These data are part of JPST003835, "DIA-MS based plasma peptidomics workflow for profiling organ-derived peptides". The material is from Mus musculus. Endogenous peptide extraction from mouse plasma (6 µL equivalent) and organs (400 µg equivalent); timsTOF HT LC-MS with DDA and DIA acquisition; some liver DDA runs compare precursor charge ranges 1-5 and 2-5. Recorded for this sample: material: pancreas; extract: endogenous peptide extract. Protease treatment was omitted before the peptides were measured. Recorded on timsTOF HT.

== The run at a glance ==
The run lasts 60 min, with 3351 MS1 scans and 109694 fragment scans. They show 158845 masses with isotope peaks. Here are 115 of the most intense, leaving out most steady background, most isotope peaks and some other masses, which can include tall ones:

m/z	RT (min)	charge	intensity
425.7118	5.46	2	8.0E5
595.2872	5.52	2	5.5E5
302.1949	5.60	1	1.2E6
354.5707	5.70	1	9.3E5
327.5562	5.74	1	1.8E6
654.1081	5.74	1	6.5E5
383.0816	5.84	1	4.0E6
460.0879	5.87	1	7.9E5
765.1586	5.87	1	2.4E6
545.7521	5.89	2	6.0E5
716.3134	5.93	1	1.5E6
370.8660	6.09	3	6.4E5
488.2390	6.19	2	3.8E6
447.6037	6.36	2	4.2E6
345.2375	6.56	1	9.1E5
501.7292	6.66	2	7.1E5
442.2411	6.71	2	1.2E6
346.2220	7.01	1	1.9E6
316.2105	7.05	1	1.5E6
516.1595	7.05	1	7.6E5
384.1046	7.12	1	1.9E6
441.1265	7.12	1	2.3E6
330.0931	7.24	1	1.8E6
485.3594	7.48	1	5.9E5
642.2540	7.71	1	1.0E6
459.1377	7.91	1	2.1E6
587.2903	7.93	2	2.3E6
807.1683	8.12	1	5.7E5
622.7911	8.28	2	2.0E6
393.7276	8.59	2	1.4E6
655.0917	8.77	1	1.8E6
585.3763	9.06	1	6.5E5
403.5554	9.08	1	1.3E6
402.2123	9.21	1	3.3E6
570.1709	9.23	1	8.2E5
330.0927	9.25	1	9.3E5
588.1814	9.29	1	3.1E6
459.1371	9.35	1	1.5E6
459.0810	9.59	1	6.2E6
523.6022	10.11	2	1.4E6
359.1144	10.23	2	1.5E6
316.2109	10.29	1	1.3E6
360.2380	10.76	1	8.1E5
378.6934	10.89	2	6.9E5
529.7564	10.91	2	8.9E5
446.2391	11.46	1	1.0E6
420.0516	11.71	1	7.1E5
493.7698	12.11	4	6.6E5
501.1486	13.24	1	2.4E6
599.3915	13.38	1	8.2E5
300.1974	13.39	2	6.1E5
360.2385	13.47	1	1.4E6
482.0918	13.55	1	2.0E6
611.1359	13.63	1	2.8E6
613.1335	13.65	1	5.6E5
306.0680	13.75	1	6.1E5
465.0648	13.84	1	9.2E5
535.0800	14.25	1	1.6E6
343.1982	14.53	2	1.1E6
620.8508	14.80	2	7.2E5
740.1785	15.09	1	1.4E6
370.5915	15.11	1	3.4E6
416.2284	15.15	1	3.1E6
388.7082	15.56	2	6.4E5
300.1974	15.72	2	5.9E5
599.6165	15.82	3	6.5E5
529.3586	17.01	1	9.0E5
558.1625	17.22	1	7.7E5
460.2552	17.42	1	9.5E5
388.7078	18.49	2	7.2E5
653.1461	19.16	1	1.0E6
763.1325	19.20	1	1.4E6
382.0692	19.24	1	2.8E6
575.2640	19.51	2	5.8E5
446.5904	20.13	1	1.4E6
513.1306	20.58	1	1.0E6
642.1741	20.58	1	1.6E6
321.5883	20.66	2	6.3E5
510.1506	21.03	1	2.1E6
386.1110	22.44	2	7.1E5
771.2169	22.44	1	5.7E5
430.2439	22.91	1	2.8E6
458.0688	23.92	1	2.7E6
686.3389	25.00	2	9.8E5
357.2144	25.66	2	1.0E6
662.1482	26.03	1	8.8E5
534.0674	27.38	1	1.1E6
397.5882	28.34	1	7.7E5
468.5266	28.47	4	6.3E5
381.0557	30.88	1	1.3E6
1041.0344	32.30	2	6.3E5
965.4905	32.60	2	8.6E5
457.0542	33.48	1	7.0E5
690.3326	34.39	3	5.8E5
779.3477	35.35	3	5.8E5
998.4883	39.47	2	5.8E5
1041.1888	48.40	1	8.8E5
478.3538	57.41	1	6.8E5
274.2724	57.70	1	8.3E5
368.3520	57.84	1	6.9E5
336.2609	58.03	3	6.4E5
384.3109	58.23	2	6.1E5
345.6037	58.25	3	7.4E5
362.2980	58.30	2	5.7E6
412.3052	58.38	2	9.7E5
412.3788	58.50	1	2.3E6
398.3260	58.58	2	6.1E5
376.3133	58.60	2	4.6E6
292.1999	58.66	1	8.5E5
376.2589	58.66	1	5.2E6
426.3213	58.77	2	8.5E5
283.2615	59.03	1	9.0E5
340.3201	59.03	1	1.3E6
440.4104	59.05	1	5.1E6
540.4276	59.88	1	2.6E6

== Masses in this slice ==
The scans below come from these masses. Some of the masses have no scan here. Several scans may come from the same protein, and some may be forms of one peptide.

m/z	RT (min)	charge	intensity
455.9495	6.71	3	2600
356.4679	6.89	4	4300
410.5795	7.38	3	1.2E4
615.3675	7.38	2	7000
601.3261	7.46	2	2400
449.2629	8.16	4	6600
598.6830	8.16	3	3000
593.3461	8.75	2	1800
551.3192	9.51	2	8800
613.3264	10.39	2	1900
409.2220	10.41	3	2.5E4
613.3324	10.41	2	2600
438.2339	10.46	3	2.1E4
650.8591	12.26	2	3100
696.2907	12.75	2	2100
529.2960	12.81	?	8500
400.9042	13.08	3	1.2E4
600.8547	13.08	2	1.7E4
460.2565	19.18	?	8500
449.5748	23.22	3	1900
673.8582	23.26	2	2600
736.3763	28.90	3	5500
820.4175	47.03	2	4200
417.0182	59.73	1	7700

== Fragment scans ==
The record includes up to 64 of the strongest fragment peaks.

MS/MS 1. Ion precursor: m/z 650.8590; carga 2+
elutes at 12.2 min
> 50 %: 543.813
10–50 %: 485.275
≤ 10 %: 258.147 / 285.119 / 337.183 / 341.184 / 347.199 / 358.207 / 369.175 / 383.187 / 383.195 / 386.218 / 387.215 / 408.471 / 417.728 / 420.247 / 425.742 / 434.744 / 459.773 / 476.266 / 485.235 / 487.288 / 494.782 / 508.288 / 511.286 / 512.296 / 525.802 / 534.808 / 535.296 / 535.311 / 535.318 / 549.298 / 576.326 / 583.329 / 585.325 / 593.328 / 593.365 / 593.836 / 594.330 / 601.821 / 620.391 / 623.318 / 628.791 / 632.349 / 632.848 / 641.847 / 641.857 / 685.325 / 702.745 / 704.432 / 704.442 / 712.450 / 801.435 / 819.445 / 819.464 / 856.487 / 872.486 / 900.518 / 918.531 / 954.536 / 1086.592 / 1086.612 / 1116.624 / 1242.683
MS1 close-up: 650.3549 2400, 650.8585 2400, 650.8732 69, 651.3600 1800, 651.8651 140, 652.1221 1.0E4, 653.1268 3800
Peptide matches:
  DVPAVDKTKQTV: 99%
Ion assignments: [(543.81, "y10++"), (1086.61, "y10+"), (918.53, "y8+"), (704.43, "y6+"), (900.52, "y8-H2O+"), (534.81, "y10-H2O++"), (954.54, "b9+"), (641.86, "precursor-H2O++"), (819.46, "y7+"), (576.33, "y5+"), (383.20, "b4+"), (459.77, "y8++"), (347.20, "y3+"), (535.30, "y10-NH3++"), (801.44, "y7-H2O+")]

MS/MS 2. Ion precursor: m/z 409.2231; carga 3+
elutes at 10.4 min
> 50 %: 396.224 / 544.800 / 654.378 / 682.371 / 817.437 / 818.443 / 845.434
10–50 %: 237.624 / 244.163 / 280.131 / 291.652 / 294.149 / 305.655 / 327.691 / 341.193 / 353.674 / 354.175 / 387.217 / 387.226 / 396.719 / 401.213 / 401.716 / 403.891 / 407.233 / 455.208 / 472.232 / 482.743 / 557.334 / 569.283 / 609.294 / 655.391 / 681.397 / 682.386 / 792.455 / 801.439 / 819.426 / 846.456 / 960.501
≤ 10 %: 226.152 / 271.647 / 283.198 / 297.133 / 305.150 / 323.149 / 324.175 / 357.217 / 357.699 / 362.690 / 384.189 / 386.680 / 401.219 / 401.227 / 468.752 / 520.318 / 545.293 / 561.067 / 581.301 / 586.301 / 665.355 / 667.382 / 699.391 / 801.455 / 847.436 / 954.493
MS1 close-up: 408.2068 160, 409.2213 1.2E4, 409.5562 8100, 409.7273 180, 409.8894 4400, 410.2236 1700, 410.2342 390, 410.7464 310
Peptide matches:
  HPSRMPIYPK: 99%
Ion assignments: [(544.80, "y9++"), (244.16, "y2+"), (819.43, "b7+"), (353.67, "b6++"), (609.29, "b5+"), (482.74, "b8-H2O++"), (407.23, "y3+"), (401.72, "b7-H2O++ iso1"), (401.21, "b7-H2O++"), (305.15, "b5++"), (581.30, "a5+"), (520.32, "y4+")]

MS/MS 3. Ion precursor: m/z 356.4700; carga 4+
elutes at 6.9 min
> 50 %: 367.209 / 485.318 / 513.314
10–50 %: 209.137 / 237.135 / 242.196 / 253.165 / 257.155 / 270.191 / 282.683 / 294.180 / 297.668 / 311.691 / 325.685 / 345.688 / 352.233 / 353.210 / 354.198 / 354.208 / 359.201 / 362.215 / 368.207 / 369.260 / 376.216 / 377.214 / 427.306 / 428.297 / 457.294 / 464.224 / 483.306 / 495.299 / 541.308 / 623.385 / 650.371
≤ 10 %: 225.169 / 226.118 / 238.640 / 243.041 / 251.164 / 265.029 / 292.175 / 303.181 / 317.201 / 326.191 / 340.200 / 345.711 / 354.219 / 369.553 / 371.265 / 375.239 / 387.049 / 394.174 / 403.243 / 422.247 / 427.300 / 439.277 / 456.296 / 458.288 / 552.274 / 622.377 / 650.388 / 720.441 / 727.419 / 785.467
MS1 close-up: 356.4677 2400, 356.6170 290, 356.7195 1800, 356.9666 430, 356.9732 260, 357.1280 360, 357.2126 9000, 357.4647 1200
Peptide matches:
  RLVSGHTVAKGLKG: 99%
Ion assignments: [(513.31, "b5+"), (485.32, "y5-NH3+"), (367.21, "b7-H2O++"), (369.26, "b3+"), (650.37, "b6+"), (270.19, "b2+"), (242.20, "a2+"), (495.30, "b5-H2O+"), (253.17, "b2-NH3+"), (325.69, "b6++"), (428.30, "a4+"), (352.23, "b3-NH3+"), (376.22, "b7++"), (427.30, "internal KGLK"), (456.30, "b4+"), (369.55, "b11+++"), (622.38, "a6+")]

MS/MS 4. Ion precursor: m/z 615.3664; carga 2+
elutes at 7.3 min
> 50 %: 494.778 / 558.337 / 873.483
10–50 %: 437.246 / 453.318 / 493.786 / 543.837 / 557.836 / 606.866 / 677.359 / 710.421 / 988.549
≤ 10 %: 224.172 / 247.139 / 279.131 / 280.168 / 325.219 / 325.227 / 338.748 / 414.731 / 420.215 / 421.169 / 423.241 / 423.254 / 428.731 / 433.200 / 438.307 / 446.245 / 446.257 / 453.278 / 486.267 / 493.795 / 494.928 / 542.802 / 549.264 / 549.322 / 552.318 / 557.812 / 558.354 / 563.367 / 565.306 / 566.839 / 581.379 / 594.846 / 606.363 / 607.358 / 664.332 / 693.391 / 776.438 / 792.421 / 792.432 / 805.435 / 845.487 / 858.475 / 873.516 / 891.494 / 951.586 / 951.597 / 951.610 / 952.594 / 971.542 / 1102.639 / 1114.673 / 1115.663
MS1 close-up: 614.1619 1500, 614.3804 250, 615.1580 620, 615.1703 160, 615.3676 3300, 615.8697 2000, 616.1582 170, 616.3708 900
Peptide matches:
  KLPVKKQEYP: 98%
Ion assignments: [(873.48, "y7-H2O+"), (494.78, "y8++"), (558.34, "b9++ iso1"), (988.55, "y8+"), (557.84, "b9++"), (437.25, "y7-H2O++"), (710.42, "internal PVKKQE"), (453.32, "internal PVKK"), (279.13, "y2+"), (224.17, "b2-H2O+"), (438.31, "b4+"), (549.32, "b9-NH3++"), (549.26, "internal KQEY"), (421.17, "internal QEY"), (581.38, "internal PVKKQ"), (664.33, "y5+"), (486.27, "y8-NH3++"), (606.36, "precursor-H2O++"), (792.42, "y6+"), (1114.67, "b9+"), (951.60, "b8+"), (338.75, "b6-H2O++"), (446.25, "y7++"), (542.80, "y9-NH3++"), (891.49, "y7+")]

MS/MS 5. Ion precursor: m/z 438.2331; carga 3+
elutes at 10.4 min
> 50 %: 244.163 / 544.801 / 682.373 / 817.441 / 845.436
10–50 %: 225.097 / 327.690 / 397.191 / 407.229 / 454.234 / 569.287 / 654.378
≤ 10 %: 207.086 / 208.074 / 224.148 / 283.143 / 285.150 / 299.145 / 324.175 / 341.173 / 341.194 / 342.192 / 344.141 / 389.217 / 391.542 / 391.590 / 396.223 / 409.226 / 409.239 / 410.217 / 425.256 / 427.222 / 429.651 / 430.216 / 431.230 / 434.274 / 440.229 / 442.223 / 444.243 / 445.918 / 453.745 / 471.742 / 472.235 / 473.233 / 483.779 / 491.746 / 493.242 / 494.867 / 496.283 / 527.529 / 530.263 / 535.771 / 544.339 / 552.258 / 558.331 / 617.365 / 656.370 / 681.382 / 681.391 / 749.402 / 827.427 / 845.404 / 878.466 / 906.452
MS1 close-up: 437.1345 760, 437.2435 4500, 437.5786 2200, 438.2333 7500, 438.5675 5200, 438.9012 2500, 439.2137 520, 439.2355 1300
Against scan 2, the neutral mass is about 87.03 Da heavier. Recurring here: scan 2's y2+, y3+ and y9++. Shifted by that mass, divided by the ion's charge: that scan's b6++ to 397.19 (b7++ here), b7+ to 906.45 (b8+ here).
Peptide matches:
  SHPSRMPIYPK: 99%
Ion assignments: [(682.37, "internal PSRMPI"), (544.80, "y9++"), (244.16, "y2+"), (225.10, "b2+"), (569.29, "internal PSRMP"), (397.19, "b7++"), (407.23, "y3+"), (878.47, "a8+"), (444.24, "y7-NH3++"), (389.22, "y3-H2O+"), (207.09, "b2-H2O+"), (283.14, "b5++"), (341.19, "internal PSR"), (472.24, "internal PSRM"), (906.45, "b8+"), (617.37, "y5+"), (496.28, "y8++")]

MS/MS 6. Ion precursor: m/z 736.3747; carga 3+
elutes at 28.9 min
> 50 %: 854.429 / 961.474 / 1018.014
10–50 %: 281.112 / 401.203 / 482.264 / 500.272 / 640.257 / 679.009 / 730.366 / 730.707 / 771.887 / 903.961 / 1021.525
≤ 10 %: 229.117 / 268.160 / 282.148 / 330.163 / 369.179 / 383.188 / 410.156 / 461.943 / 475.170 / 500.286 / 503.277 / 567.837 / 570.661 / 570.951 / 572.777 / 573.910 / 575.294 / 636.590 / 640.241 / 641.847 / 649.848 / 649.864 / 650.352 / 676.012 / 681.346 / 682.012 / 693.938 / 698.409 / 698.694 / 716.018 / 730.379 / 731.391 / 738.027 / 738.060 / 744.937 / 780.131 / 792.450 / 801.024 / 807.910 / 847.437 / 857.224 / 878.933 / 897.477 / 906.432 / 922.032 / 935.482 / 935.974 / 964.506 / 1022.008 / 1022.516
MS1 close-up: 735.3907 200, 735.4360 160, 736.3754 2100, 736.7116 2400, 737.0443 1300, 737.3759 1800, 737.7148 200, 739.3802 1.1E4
Peptide matches:
  ATIDVPAVDKTKQTVTEEDF: 90%
Ion assignments: [(854.43, "y15++"), (961.47, "y17++"), (1018.01, "y18++"), (401.20, "b4+"), (482.26, "b5-H2O+"), (730.71, "precursor-NH3+++"), (500.27, "b5+"), (903.96, "y16++"), (281.11, "y2+"), (1021.53, "b19++"), (679.01, "y18+++"), (730.37, "precursor-H2O+++"), (410.16, "y3+"), (650.35, "b7-H2O+"), (330.16, "internal TID"), (383.19, "b4-H2O+"), (475.17, "internal TEED"), (640.24, "y5+"), (229.12, "internal ID")]

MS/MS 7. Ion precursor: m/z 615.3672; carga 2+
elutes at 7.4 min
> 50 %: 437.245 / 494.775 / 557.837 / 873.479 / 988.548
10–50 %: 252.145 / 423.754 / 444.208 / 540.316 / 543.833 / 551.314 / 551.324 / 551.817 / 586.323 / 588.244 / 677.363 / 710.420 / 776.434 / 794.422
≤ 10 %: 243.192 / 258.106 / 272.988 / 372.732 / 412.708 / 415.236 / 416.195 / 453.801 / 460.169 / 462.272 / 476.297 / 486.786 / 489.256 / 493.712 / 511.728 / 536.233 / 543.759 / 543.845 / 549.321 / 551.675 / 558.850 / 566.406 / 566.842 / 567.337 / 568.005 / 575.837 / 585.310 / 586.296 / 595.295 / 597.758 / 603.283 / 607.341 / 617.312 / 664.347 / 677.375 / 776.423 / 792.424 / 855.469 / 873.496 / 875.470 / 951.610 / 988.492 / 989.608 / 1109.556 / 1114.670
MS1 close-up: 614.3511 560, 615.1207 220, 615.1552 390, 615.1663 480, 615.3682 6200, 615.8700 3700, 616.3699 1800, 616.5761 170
The same precursor as scan 4 and at about the same time. The peaks in common include scan 4's b8+, b9+, b9++, y6+, y8+ and y8++.
Peptide matches:
  KLPVKKQEYP: 99%
Ion assignments: [(557.84, "b9++"), (494.78, "y8++"), (988.55, "y8+"), (437.25, "y7-H2O++"), (873.48, "y7-H2O+"), (710.42, "internal PVKKQE"), (551.31, "y9++"), (566.41, "b5+"), (792.42, "y6+"), (549.32, "b9-NH3++"), (951.61, "b8+"), (536.23, "y4+"), (1114.67, "b9+"), (476.30, "b8++"), (258.11, "internal QE")]

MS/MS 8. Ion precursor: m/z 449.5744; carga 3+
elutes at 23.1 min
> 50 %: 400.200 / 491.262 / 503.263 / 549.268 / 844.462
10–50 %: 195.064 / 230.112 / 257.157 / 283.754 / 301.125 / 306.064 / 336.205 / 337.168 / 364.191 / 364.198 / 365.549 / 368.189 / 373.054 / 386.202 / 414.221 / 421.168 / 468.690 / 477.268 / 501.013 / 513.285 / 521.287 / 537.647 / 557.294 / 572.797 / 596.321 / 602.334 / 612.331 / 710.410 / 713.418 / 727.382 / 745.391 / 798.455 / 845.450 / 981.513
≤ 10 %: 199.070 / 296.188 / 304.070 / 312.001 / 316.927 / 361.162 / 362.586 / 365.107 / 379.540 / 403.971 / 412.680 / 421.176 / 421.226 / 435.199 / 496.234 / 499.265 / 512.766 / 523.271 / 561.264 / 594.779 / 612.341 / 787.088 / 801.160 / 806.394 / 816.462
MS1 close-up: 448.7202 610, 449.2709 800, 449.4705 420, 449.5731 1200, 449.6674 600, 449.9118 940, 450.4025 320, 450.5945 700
Peptide matches:
  KQEYPVVHYLA: 99%
Ion assignments: [(549.27, "b4+"), (400.20, "internal VHY"), (491.26, "b8++"), (844.46, "b7+"), (503.26, "y4+"), (386.20, "b3+"), (602.33, "y5+"), (596.32, "internal PVVHY"), (368.19, "b3-H2O+"), (981.51, "b8+"), (513.29, "internal VHYL"), (572.80, "b9++"), (364.19, "b6-H2O++"), (745.39, "b6+"), (798.46, "y7+"), (727.38, "b6-H2O+"), (257.16, "b2+"), (414.22, "b7-NH3++"), (336.21, "internal VVH"), (421.18, "internal QEY"), (499.27, "internal VVHY"), (816.46, "a7+")]

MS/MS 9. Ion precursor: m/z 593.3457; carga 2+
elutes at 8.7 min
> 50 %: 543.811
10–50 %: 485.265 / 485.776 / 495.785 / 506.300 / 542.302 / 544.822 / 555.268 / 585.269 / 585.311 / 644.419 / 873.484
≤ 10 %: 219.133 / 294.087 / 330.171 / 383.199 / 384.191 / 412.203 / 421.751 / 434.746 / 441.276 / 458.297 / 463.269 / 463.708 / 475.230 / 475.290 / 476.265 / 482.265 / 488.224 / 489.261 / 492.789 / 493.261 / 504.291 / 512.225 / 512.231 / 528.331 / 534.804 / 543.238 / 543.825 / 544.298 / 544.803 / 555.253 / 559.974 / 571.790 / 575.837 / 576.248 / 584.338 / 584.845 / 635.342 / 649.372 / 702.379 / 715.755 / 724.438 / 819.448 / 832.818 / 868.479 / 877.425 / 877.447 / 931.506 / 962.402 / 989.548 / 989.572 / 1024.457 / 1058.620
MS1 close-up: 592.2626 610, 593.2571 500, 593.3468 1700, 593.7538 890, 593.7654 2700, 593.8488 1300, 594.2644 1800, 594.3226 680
Peptide matches:
  VPAVDKTKQTV: 99%
Ion assignments: [(543.81, "y10++"), (534.80, "b10++"), (819.45, "y7+"), (989.57, "y9+"), (219.13, "y2+"), (584.85, "precursor-H2O++ iso1"), (330.17, "y3-NH3+"), (584.34, "precursor-H2O++"), (475.29, "y4+"), (482.27, "b5+")]

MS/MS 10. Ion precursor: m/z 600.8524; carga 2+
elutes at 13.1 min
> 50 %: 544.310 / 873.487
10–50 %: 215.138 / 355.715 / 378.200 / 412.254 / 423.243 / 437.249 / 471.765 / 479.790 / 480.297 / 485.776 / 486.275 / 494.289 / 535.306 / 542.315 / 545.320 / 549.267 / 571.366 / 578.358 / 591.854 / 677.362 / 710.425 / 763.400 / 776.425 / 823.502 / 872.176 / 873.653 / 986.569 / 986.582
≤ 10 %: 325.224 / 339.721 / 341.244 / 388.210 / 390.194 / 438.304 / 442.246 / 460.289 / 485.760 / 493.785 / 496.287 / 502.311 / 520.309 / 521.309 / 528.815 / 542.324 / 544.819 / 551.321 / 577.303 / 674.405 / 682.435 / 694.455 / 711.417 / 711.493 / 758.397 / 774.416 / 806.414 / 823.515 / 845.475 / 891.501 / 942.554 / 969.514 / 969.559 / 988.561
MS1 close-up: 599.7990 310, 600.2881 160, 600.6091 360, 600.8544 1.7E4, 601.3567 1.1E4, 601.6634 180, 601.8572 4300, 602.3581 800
Peptide matches:
  LPVKKQEYPV: 99%
Ion assignments: [(544.31, "y9++"), (873.49, "y7-H2O+"), (215.14, "y2+"), (378.20, "y3+"), (542.32, "b9++"), (986.57, "b8+"), (437.25, "y7-H2O++"), (823.50, "b7+"), (535.31, "y9-H2O++"), (549.27, "internal KQEY"), (591.85, "precursor-H2O++"), (763.40, "y6+"), (412.25, "b7++"), (694.46, "b6+"), (325.22, "internal PVK"), (493.79, "b8++"), (891.50, "y7+"), (438.30, "b4+"), (969.56, "b8-NH3+")]

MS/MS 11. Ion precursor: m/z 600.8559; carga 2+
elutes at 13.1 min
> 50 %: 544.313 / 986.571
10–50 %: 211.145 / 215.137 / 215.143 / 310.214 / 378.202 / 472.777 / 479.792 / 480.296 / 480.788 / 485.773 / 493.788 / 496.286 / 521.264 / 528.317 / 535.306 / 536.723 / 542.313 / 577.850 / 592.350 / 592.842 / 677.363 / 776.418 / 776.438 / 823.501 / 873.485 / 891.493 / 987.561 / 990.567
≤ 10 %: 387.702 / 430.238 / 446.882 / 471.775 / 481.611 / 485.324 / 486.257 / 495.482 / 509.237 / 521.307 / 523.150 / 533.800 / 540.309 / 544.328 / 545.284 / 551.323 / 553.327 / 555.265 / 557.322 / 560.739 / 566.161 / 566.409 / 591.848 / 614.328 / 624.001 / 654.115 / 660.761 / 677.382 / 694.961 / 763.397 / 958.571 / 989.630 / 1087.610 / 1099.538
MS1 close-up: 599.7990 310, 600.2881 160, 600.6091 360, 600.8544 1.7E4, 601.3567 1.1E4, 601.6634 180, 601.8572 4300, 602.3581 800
The same precursor as scan 10 and at about the same time. Shared peaks include scan 10's b8+, b8++, b9++, y2+, y3+, y6+, y7+ and y9++.
Peptide matches:
  LPVKKQEYPV: 99%
Ion assignments: [(544.31, "y9++"), (986.57, "b8+"), (542.31, "b9++"), (873.49, "y7-H2O+"), (215.14, "y2+"), (493.79, "b8++"), (378.20, "y3+"), (823.50, "b7+"), (891.49, "y7+"), (310.21, "b3+"), (990.57, "y8+"), (535.31, "y9-H2O++"), (592.35, "precursor-NH3++"), (211.15, "b2+"), (763.40, "y6+"), (958.57, "a8+"), (1087.61, "y9+"), (591.85, "precursor-H2O++"), (566.41, "b5+"), (533.80, "b9-NH3++")]

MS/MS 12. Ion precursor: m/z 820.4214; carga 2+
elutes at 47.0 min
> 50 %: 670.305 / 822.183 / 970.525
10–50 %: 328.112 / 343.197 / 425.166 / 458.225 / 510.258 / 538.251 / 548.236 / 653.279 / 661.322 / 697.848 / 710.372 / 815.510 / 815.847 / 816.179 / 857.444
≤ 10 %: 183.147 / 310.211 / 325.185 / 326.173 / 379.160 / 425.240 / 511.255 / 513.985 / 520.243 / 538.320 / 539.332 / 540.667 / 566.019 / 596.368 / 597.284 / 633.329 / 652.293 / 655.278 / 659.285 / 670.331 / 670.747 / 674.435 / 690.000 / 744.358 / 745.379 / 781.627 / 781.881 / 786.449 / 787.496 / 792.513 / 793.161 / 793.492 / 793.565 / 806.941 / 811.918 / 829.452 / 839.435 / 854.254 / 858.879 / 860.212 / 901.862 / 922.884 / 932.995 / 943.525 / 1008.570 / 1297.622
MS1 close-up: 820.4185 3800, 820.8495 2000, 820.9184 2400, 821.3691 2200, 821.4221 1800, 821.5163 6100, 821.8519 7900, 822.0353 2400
Peptide matches:
  IPVIDGDFIPDDPIN: 90%
Ion assignments: [(670.31, "y6+"), (970.53, "b9+"), (857.44, "b8+"), (343.20, "y3+"), (328.11, "internal PDD"), (538.25, "internal PDDPI"), (425.17, "internal PDDP"), (458.23, "y4+"), (710.37, "b7+"), (653.28, "y6-NH3+"), (1297.62, "b12+"), (652.29, "y6-H2O+"), (326.17, "y3-NH3+"), (310.21, "b3+"), (597.28, "internal PVIDGD"), (425.24, "internal PVID"), (538.32, "b5+"), (183.15, "a2+"), (839.44, "b8-H2O+"), (325.19, "y3-H2O+")]

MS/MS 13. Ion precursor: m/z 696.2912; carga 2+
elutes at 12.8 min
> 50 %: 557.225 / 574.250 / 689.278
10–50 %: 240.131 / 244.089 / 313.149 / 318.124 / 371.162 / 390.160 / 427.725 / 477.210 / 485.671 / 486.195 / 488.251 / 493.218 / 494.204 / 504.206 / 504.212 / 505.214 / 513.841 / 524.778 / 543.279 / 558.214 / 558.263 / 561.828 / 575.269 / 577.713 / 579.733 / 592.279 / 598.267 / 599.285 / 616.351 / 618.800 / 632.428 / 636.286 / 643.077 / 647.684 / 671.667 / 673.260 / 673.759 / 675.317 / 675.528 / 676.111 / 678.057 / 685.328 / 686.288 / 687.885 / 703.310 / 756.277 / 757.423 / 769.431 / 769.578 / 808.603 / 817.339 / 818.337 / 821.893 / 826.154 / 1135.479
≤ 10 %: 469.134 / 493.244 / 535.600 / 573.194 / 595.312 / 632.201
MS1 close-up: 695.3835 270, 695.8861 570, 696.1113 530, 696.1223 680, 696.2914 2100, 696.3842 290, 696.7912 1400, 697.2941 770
Peptide matches:
  TESWAQDPSQEN: 99%
Ion assignments: [(574.25, "y5+"), (557.23, "y5-NH3+"), (689.28, "y6+"), (703.31, "b6+"), (818.34, "b7+"), (390.16, "y3+"), (675.32, "a6+"), (817.34, "y7+"), (504.21, "b4+"), (686.29, "b6-NH3+")]

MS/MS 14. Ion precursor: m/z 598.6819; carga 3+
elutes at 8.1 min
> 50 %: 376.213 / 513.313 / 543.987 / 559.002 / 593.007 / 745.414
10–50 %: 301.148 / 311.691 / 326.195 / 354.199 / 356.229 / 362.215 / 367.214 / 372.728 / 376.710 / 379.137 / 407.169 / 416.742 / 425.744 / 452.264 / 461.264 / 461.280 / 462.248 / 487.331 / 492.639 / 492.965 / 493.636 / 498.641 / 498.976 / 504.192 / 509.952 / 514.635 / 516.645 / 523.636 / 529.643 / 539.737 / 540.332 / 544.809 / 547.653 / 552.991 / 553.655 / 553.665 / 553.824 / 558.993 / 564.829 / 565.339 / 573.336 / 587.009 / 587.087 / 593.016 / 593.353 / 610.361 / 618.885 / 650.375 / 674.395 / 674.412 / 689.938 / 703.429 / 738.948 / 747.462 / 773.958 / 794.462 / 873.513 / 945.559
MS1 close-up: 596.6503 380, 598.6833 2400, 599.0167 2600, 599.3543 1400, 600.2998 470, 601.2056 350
Against scan 3, this peptide measures about 371.17 Da heavier. The peaks in common include scan 3's b5+, b6+ and b7++.
Peptide matches:
  RLVSGHTVAKGLKGAQAT: 99%
Ion assignments: [(513.31, "b5+"), (376.21, "b7++"), (745.41, "y8+"), (593.01, "precursor-NH3+++"), (425.74, "b8++"), (461.26, "b9++"), (553.82, "b11++"), (610.36, "b12++"), (416.74, "b8-H2O++"), (650.38, "b6+"), (873.51, "y9+"), (367.21, "b7-H2O++"), (356.23, "internal VAKG"), (452.26, "b9-H2O++"), (301.15, "y3-H2O+"), (674.41, "b13++")]

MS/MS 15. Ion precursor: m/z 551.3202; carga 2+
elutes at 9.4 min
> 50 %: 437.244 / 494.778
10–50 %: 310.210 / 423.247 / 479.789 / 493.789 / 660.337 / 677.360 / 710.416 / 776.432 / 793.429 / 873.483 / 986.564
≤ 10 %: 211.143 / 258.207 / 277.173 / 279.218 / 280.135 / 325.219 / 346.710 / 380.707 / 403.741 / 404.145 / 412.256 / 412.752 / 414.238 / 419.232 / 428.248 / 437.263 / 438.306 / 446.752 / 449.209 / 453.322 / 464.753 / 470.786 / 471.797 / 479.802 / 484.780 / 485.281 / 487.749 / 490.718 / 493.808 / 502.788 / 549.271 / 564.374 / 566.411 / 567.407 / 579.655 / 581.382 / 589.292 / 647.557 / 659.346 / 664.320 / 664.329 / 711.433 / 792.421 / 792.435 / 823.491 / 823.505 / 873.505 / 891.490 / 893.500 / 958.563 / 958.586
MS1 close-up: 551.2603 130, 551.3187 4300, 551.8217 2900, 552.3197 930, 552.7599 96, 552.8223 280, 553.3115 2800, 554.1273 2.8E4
Compared with scan 10, the neutral mass is about 99.06 Da lighter. The peaks in common include that scan's b4+, b7+, b7++, b8+ and b8++. Moved by the same mass, divided by the ion's charge: that scan's y6+ to 664.33 (y5+ here), y7+ to 792.42 (y6+ here), y9++ to 494.78 (y8++ here).
Peptide matches:
  LPVKKQEYP: 99%
Ion assignments: [(437.24, "y7-H2O++"), (494.78, "y8++"), (873.48, "y7-H2O+"), (493.79, "b8++"), (986.56, "b8+"), (310.21, "b3+"), (710.42, "internal PVKKQE"), (891.49, "y7+"), (823.51, "b7+"), (412.26, "b7++"), (664.33, "y5+"), (485.28, "b8-NH3++"), (792.42, "y6+"), (403.74, "b7-NH3++"), (211.14, "b2+"), (438.31, "b4+"), (484.78, "b8-H2O++"), (566.41, "b5+")]

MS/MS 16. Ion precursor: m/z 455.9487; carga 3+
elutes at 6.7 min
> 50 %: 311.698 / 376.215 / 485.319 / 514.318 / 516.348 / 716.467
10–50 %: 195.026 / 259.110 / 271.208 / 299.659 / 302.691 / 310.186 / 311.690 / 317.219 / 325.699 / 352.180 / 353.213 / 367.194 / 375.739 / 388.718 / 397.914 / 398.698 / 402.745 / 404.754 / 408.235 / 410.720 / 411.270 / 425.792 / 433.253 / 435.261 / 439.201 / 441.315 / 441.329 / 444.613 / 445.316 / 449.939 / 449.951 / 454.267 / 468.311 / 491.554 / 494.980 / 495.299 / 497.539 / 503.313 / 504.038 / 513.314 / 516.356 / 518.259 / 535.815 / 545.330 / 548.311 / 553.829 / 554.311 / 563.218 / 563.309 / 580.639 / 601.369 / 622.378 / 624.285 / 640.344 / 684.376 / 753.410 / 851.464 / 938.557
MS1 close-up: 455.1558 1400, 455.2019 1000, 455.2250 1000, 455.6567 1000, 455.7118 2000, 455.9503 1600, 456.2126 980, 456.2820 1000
Against scan 14, the neutral mass is about 428.20 Da lighter. Shared peaks include scan 14's b5+, b7++ and b11++. Shifted by that mass: scan 14's y8+ to 317.22 (y3+ here), y9+ to 445.32 (y4+ here).
Peptide matches:
  RLVSGHTVAKGLK: 99%
Ion assignments: [(716.47, "y7+"), (485.32, "a5+"), (516.35, "y5+"), (376.22, "b7++"), (513.31, "b5+"), (495.30, "b5-H2O+"), (553.83, "b11++"), (449.95, "precursor-H2O+++"), (601.37, "b12-H2O++"), (317.22, "y3+"), (445.32, "y4+")]

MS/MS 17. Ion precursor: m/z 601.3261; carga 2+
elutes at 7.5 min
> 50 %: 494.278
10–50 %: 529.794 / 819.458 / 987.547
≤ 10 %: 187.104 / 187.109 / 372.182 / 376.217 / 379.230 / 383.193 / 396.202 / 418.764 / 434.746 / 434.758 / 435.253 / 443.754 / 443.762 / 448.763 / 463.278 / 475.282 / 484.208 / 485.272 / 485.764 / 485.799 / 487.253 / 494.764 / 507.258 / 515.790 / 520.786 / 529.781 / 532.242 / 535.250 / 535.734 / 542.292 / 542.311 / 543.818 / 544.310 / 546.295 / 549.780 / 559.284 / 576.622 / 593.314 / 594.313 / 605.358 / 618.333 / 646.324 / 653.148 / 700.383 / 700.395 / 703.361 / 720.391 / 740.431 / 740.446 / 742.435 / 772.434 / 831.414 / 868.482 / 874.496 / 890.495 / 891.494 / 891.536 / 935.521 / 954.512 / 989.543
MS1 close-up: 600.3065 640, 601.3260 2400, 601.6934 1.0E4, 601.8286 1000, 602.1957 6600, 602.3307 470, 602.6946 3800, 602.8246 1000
Against scan 1, the neutral mass is about 99.07 Da lighter. Recurring here: scan 1's b4+. Shifted by that mass, divided by the ion's charge: that scan's y6+ to 605.36 (y5+ here), y7+ to 720.39 (y6+ here), y8+ to 819.46 (y7+ here), y10+ to 987.55 (y9+ here), y10++ to 494.28 (y9++ here).
Peptide matches:
  DVPAVDKTKQT: 99%
Ion assignments: [(494.28, "y9++"), (987.55, "y9+"), (819.46, "y7+"), (720.39, "y6+"), (543.82, "y10++"), (383.19, "b4+"), (485.76, "y9-NH3++"), (485.27, "y9-H2O++"), (890.50, "y8+"), (703.36, "y6-NH3+"), (605.36, "y5+"), (954.51, "b9+"), (187.11, "a2+"), (376.22, "y3+")]

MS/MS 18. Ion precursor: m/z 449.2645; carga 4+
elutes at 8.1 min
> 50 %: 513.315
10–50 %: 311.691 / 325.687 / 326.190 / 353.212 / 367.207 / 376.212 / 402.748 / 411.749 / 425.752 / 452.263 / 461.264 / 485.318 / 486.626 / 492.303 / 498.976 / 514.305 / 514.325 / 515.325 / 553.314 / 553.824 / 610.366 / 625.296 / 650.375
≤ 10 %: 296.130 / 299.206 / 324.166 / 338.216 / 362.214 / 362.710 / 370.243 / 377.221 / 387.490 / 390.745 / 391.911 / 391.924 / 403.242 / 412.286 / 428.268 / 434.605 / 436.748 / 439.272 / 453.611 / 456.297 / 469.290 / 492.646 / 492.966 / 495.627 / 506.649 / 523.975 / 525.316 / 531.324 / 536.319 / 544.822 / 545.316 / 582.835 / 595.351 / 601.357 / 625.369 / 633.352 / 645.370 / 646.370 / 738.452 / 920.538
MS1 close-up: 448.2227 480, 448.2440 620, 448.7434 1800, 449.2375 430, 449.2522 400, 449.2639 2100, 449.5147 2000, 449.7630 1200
The same neutral mass as scan 14, at another charge and at about the same time. Shared peaks include scan 14's b5+, b6+, b7++, b8++, b9++, b11++ and b12++.
Peptide matches:
  RLVSGHTVAKGLKGAQAT: 99%
Ion assignments: [(513.32, "b5+"), (367.21, "b7-H2O++"), (376.21, "b7++"), (650.38, "b6+"), (553.82, "b11++"), (485.32, "a5+"), (425.75, "b8++"), (461.26, "b9++"), (325.69, "b6++"), (610.37, "b12++"), (452.26, "b9-H2O++"), (545.32, "b11-NH3++"), (544.82, "b11-H2O++"), (456.30, "b4+"), (299.21, "internal VAK"), (601.36, "b12-H2O++"), (633.35, "b6-NH3+"), (370.24, "internal AKGL"), (525.32, "b10++"), (738.45, "b15++"), (439.27, "b4-NH3+")]

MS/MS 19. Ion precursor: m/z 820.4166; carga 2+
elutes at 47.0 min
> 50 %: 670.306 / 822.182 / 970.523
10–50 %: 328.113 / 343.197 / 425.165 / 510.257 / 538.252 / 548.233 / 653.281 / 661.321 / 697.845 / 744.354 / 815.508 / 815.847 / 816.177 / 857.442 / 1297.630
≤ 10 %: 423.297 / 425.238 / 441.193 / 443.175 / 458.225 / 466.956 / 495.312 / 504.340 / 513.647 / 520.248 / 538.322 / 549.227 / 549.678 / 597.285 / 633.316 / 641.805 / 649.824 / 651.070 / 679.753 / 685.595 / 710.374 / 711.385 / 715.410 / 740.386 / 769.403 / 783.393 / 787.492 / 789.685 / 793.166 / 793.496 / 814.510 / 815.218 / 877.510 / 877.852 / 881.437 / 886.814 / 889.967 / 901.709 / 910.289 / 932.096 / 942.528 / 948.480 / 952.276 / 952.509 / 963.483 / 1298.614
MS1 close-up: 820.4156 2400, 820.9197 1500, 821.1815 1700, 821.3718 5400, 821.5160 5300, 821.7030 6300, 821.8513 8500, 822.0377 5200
The same precursor as scan 12 and at about the same time. Recurring here: scan 12's b5+, b7+, b8+, b9+, b12+, y3+, y4+ and y6+.
Peptide matches:
  IPVIDGDFIPDDPIN: 99%
Ion assignments: [(670.31, "y6+"), (970.52, "b9+"), (328.11, "internal PDD"), (857.44, "b8+"), (538.25, "internal PDDPI"), (425.17, "internal PDDP"), (343.20, "y3+"), (1297.63, "b12+"), (653.28, "y6-NH3+"), (710.37, "b7+"), (597.29, "internal PVIDGD"), (425.24, "internal PVID"), (458.23, "y4+"), (538.32, "b5+"), (441.19, "y4-NH3+"), (942.53, "a9+"), (952.51, "b9-H2O+"), (423.30, "b4+"), (783.39, "y7+")]

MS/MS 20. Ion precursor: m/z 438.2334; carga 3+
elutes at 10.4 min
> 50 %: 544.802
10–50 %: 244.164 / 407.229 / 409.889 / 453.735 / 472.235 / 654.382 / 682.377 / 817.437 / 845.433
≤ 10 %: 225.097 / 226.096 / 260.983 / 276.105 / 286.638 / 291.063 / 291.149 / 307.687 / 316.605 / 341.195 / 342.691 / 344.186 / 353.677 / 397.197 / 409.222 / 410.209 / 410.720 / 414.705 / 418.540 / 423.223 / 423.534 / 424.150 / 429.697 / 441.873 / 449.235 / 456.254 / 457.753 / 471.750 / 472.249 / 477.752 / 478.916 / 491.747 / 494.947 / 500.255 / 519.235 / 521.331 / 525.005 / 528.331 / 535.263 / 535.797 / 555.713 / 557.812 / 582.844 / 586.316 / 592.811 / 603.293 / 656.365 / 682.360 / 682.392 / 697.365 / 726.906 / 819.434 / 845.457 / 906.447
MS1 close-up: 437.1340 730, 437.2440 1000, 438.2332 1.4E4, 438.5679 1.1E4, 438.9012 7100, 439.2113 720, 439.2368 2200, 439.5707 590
Same precursor as scan 5 and at about the same time. The peaks in common include scan 5's b2+, b7++, b8+, y2+, y3+ and y9++.
Peptide matches:
  SHPSRMPIYPK: 90%
Ion assignments: [(544.80, "y9++"), (244.16, "y2+"), (453.74, "b8++"), (407.23, "y3+"), (472.24, "internal PSRM"), (225.10, "b2+"), (397.20, "b7++"), (409.22, "y10+++"), (535.26, "b9++"), (535.80, "y9-H2O++"), (341.20, "internal PSR"), (906.45, "b8+")]

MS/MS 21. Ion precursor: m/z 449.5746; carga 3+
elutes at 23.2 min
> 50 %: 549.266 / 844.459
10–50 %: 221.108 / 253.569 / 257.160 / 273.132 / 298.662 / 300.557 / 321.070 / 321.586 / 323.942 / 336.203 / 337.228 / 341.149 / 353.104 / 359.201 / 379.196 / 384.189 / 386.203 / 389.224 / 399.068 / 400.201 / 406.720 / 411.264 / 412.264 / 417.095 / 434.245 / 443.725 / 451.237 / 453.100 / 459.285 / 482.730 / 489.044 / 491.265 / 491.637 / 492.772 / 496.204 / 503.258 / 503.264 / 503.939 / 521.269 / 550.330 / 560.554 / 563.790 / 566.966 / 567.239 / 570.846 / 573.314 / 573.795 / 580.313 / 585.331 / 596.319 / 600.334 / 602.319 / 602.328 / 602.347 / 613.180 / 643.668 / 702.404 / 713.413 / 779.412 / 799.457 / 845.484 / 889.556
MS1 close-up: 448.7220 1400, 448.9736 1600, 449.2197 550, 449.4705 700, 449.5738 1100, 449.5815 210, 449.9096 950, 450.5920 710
The same precursor as scan 8 and at about the same time. Recurring here: that scan's b2+, b3+, b4+, b7+, b8++, y4+ and y5+.
Peptide matches:
  KQEYPVVHYLA: 99%
Ion assignments: [(549.27, "b4+"), (844.46, "b7+"), (491.27, "b8++"), (336.20, "internal VVH"), (602.33, "y5+"), (386.20, "b3+"), (503.26, "y4+"), (257.16, "b2+"), (521.27, "a4+"), (563.79, "b9-H2O++"), (596.32, "internal PVVHY")]

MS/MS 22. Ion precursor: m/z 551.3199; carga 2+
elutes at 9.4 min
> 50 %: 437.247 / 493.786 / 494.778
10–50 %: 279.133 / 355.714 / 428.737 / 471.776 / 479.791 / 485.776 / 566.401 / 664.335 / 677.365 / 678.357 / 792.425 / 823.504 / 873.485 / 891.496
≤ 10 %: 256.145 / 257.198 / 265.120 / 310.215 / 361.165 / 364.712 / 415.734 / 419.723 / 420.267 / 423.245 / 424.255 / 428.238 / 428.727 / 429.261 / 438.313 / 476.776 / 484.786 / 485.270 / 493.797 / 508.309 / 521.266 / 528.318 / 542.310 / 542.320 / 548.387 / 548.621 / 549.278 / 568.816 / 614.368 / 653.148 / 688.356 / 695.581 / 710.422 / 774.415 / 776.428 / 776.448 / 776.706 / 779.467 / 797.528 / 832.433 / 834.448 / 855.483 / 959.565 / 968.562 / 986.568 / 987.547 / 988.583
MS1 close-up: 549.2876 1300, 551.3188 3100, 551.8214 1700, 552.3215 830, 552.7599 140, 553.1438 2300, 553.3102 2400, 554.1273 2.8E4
The same precursor as scan 15 and at about the same time. Shared peaks include scan 15's b5+, b7+, b8+, b8++, y5+, y6+, y7+ and y8++.
Peptide matches:
  LPVKKQEYP: 99%
Ion assignments: [(437.25, "y7-H2O++"), (494.78, "y8++"), (493.79, "b8++"), (873.49, "y7-H2O+"), (823.50, "b7+"), (792.43, "y6+"), (664.34, "y5+"), (279.13, "y2+"), (566.40, "b5+"), (891.50, "y7+"), (485.78, "y8-H2O++"), (710.42, "internal PVKKQE"), (542.31, "precursor-H2O++"), (986.57, "b8+"), (484.79, "b8-H2O++"), (438.31, "b4+"), (257.20, "internal KK"), (310.22, "b3+"), (548.39, "b5-H2O+"), (485.27, "b8-NH3++"), (968.56, "b8-H2O+"), (774.42, "y6-H2O+")]

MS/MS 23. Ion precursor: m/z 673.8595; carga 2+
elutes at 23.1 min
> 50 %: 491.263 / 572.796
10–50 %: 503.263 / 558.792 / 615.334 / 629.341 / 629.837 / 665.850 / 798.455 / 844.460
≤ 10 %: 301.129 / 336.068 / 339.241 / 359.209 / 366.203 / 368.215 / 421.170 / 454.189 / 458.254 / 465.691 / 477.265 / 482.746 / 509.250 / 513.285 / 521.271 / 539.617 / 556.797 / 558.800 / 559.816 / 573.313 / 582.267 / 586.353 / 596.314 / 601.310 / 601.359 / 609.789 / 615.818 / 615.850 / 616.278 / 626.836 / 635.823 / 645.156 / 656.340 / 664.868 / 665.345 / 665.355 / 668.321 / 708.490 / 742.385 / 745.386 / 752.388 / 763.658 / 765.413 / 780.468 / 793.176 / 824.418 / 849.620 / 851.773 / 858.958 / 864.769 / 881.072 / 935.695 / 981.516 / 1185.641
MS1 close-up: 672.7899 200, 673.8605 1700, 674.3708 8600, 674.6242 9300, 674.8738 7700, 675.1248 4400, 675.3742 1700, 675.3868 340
Same neutral mass as scan 21, in a different charge state and at about the same time. The peaks in common include that scan's b7+, b8++ and y4+.
Peptide matches:
  KQEYPVVHYLA: 99%
Ion assignments: [(491.26, "b8++"), (572.80, "b9++"), (844.46, "b7+"), (503.26, "y4+"), (629.34, "b10++"), (798.46, "y7+"), (981.52, "b8+"), (366.20, "y3+"), (301.13, "internal HY"), (745.39, "b6+"), (665.35, "precursor-NH3++"), (421.17, "internal QEY"), (482.75, "b8-NH3++"), (513.29, "internal VHYL")]

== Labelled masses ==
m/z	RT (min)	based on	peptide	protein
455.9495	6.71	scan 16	RLVSGHTVAKGLK	Cel
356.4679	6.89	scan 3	RLVSGHTVAKGLKG	Cel
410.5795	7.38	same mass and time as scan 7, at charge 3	KLPVKKQEYP	Cel
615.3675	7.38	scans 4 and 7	KLPVKKQEYP	Cel
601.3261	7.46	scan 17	DVPAVDKTKQT	Cel
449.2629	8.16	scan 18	RLVSGHTVAKGLKGAQAT	Cel
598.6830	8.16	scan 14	RLVSGHTVAKGLKGAQAT	Cel
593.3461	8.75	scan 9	VPAVDKTKQTV	Cel
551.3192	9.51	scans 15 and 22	LPVKKQEYP	Cel
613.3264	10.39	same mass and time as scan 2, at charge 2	HPSRMPIYPK	Cel
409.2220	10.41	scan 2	HPSRMPIYPK	Cel
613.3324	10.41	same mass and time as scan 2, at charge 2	HPSRMPIYPK	Cel
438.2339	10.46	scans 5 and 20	SHPSRMPIYPK	Cel
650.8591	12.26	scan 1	DVPAVDKTKQTV	Cel
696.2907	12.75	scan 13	TESWAQDPSQEN	Cel
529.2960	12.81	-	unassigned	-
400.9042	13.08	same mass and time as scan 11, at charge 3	LPVKKQEYPV	Cel
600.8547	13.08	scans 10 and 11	LPVKKQEYPV	Cel
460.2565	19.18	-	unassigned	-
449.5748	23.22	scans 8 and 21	KQEYPVVHYLA	Cel
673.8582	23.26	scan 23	KQEYPVVHYLA	Cel
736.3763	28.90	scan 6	ATIDVPAVDKTKQTVTEEDF	Cel
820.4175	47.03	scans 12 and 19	IPVIDGDFIPDDPIN	Cel
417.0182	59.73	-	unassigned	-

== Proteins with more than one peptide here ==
- Scans 1, 2, 3, 4, 5, 6, 7, 8, 9, 10, 11, 12, 13, 14, 15, 16, 17, 18, 19, 20, 21, 22 and 23: 15 peptides of Bile salt-activated lipase (Cel, Q64285). These scans cover residues 291-306, 308-322, 345-364, 366-383, 388-399 and 439-449 of its 599 residues.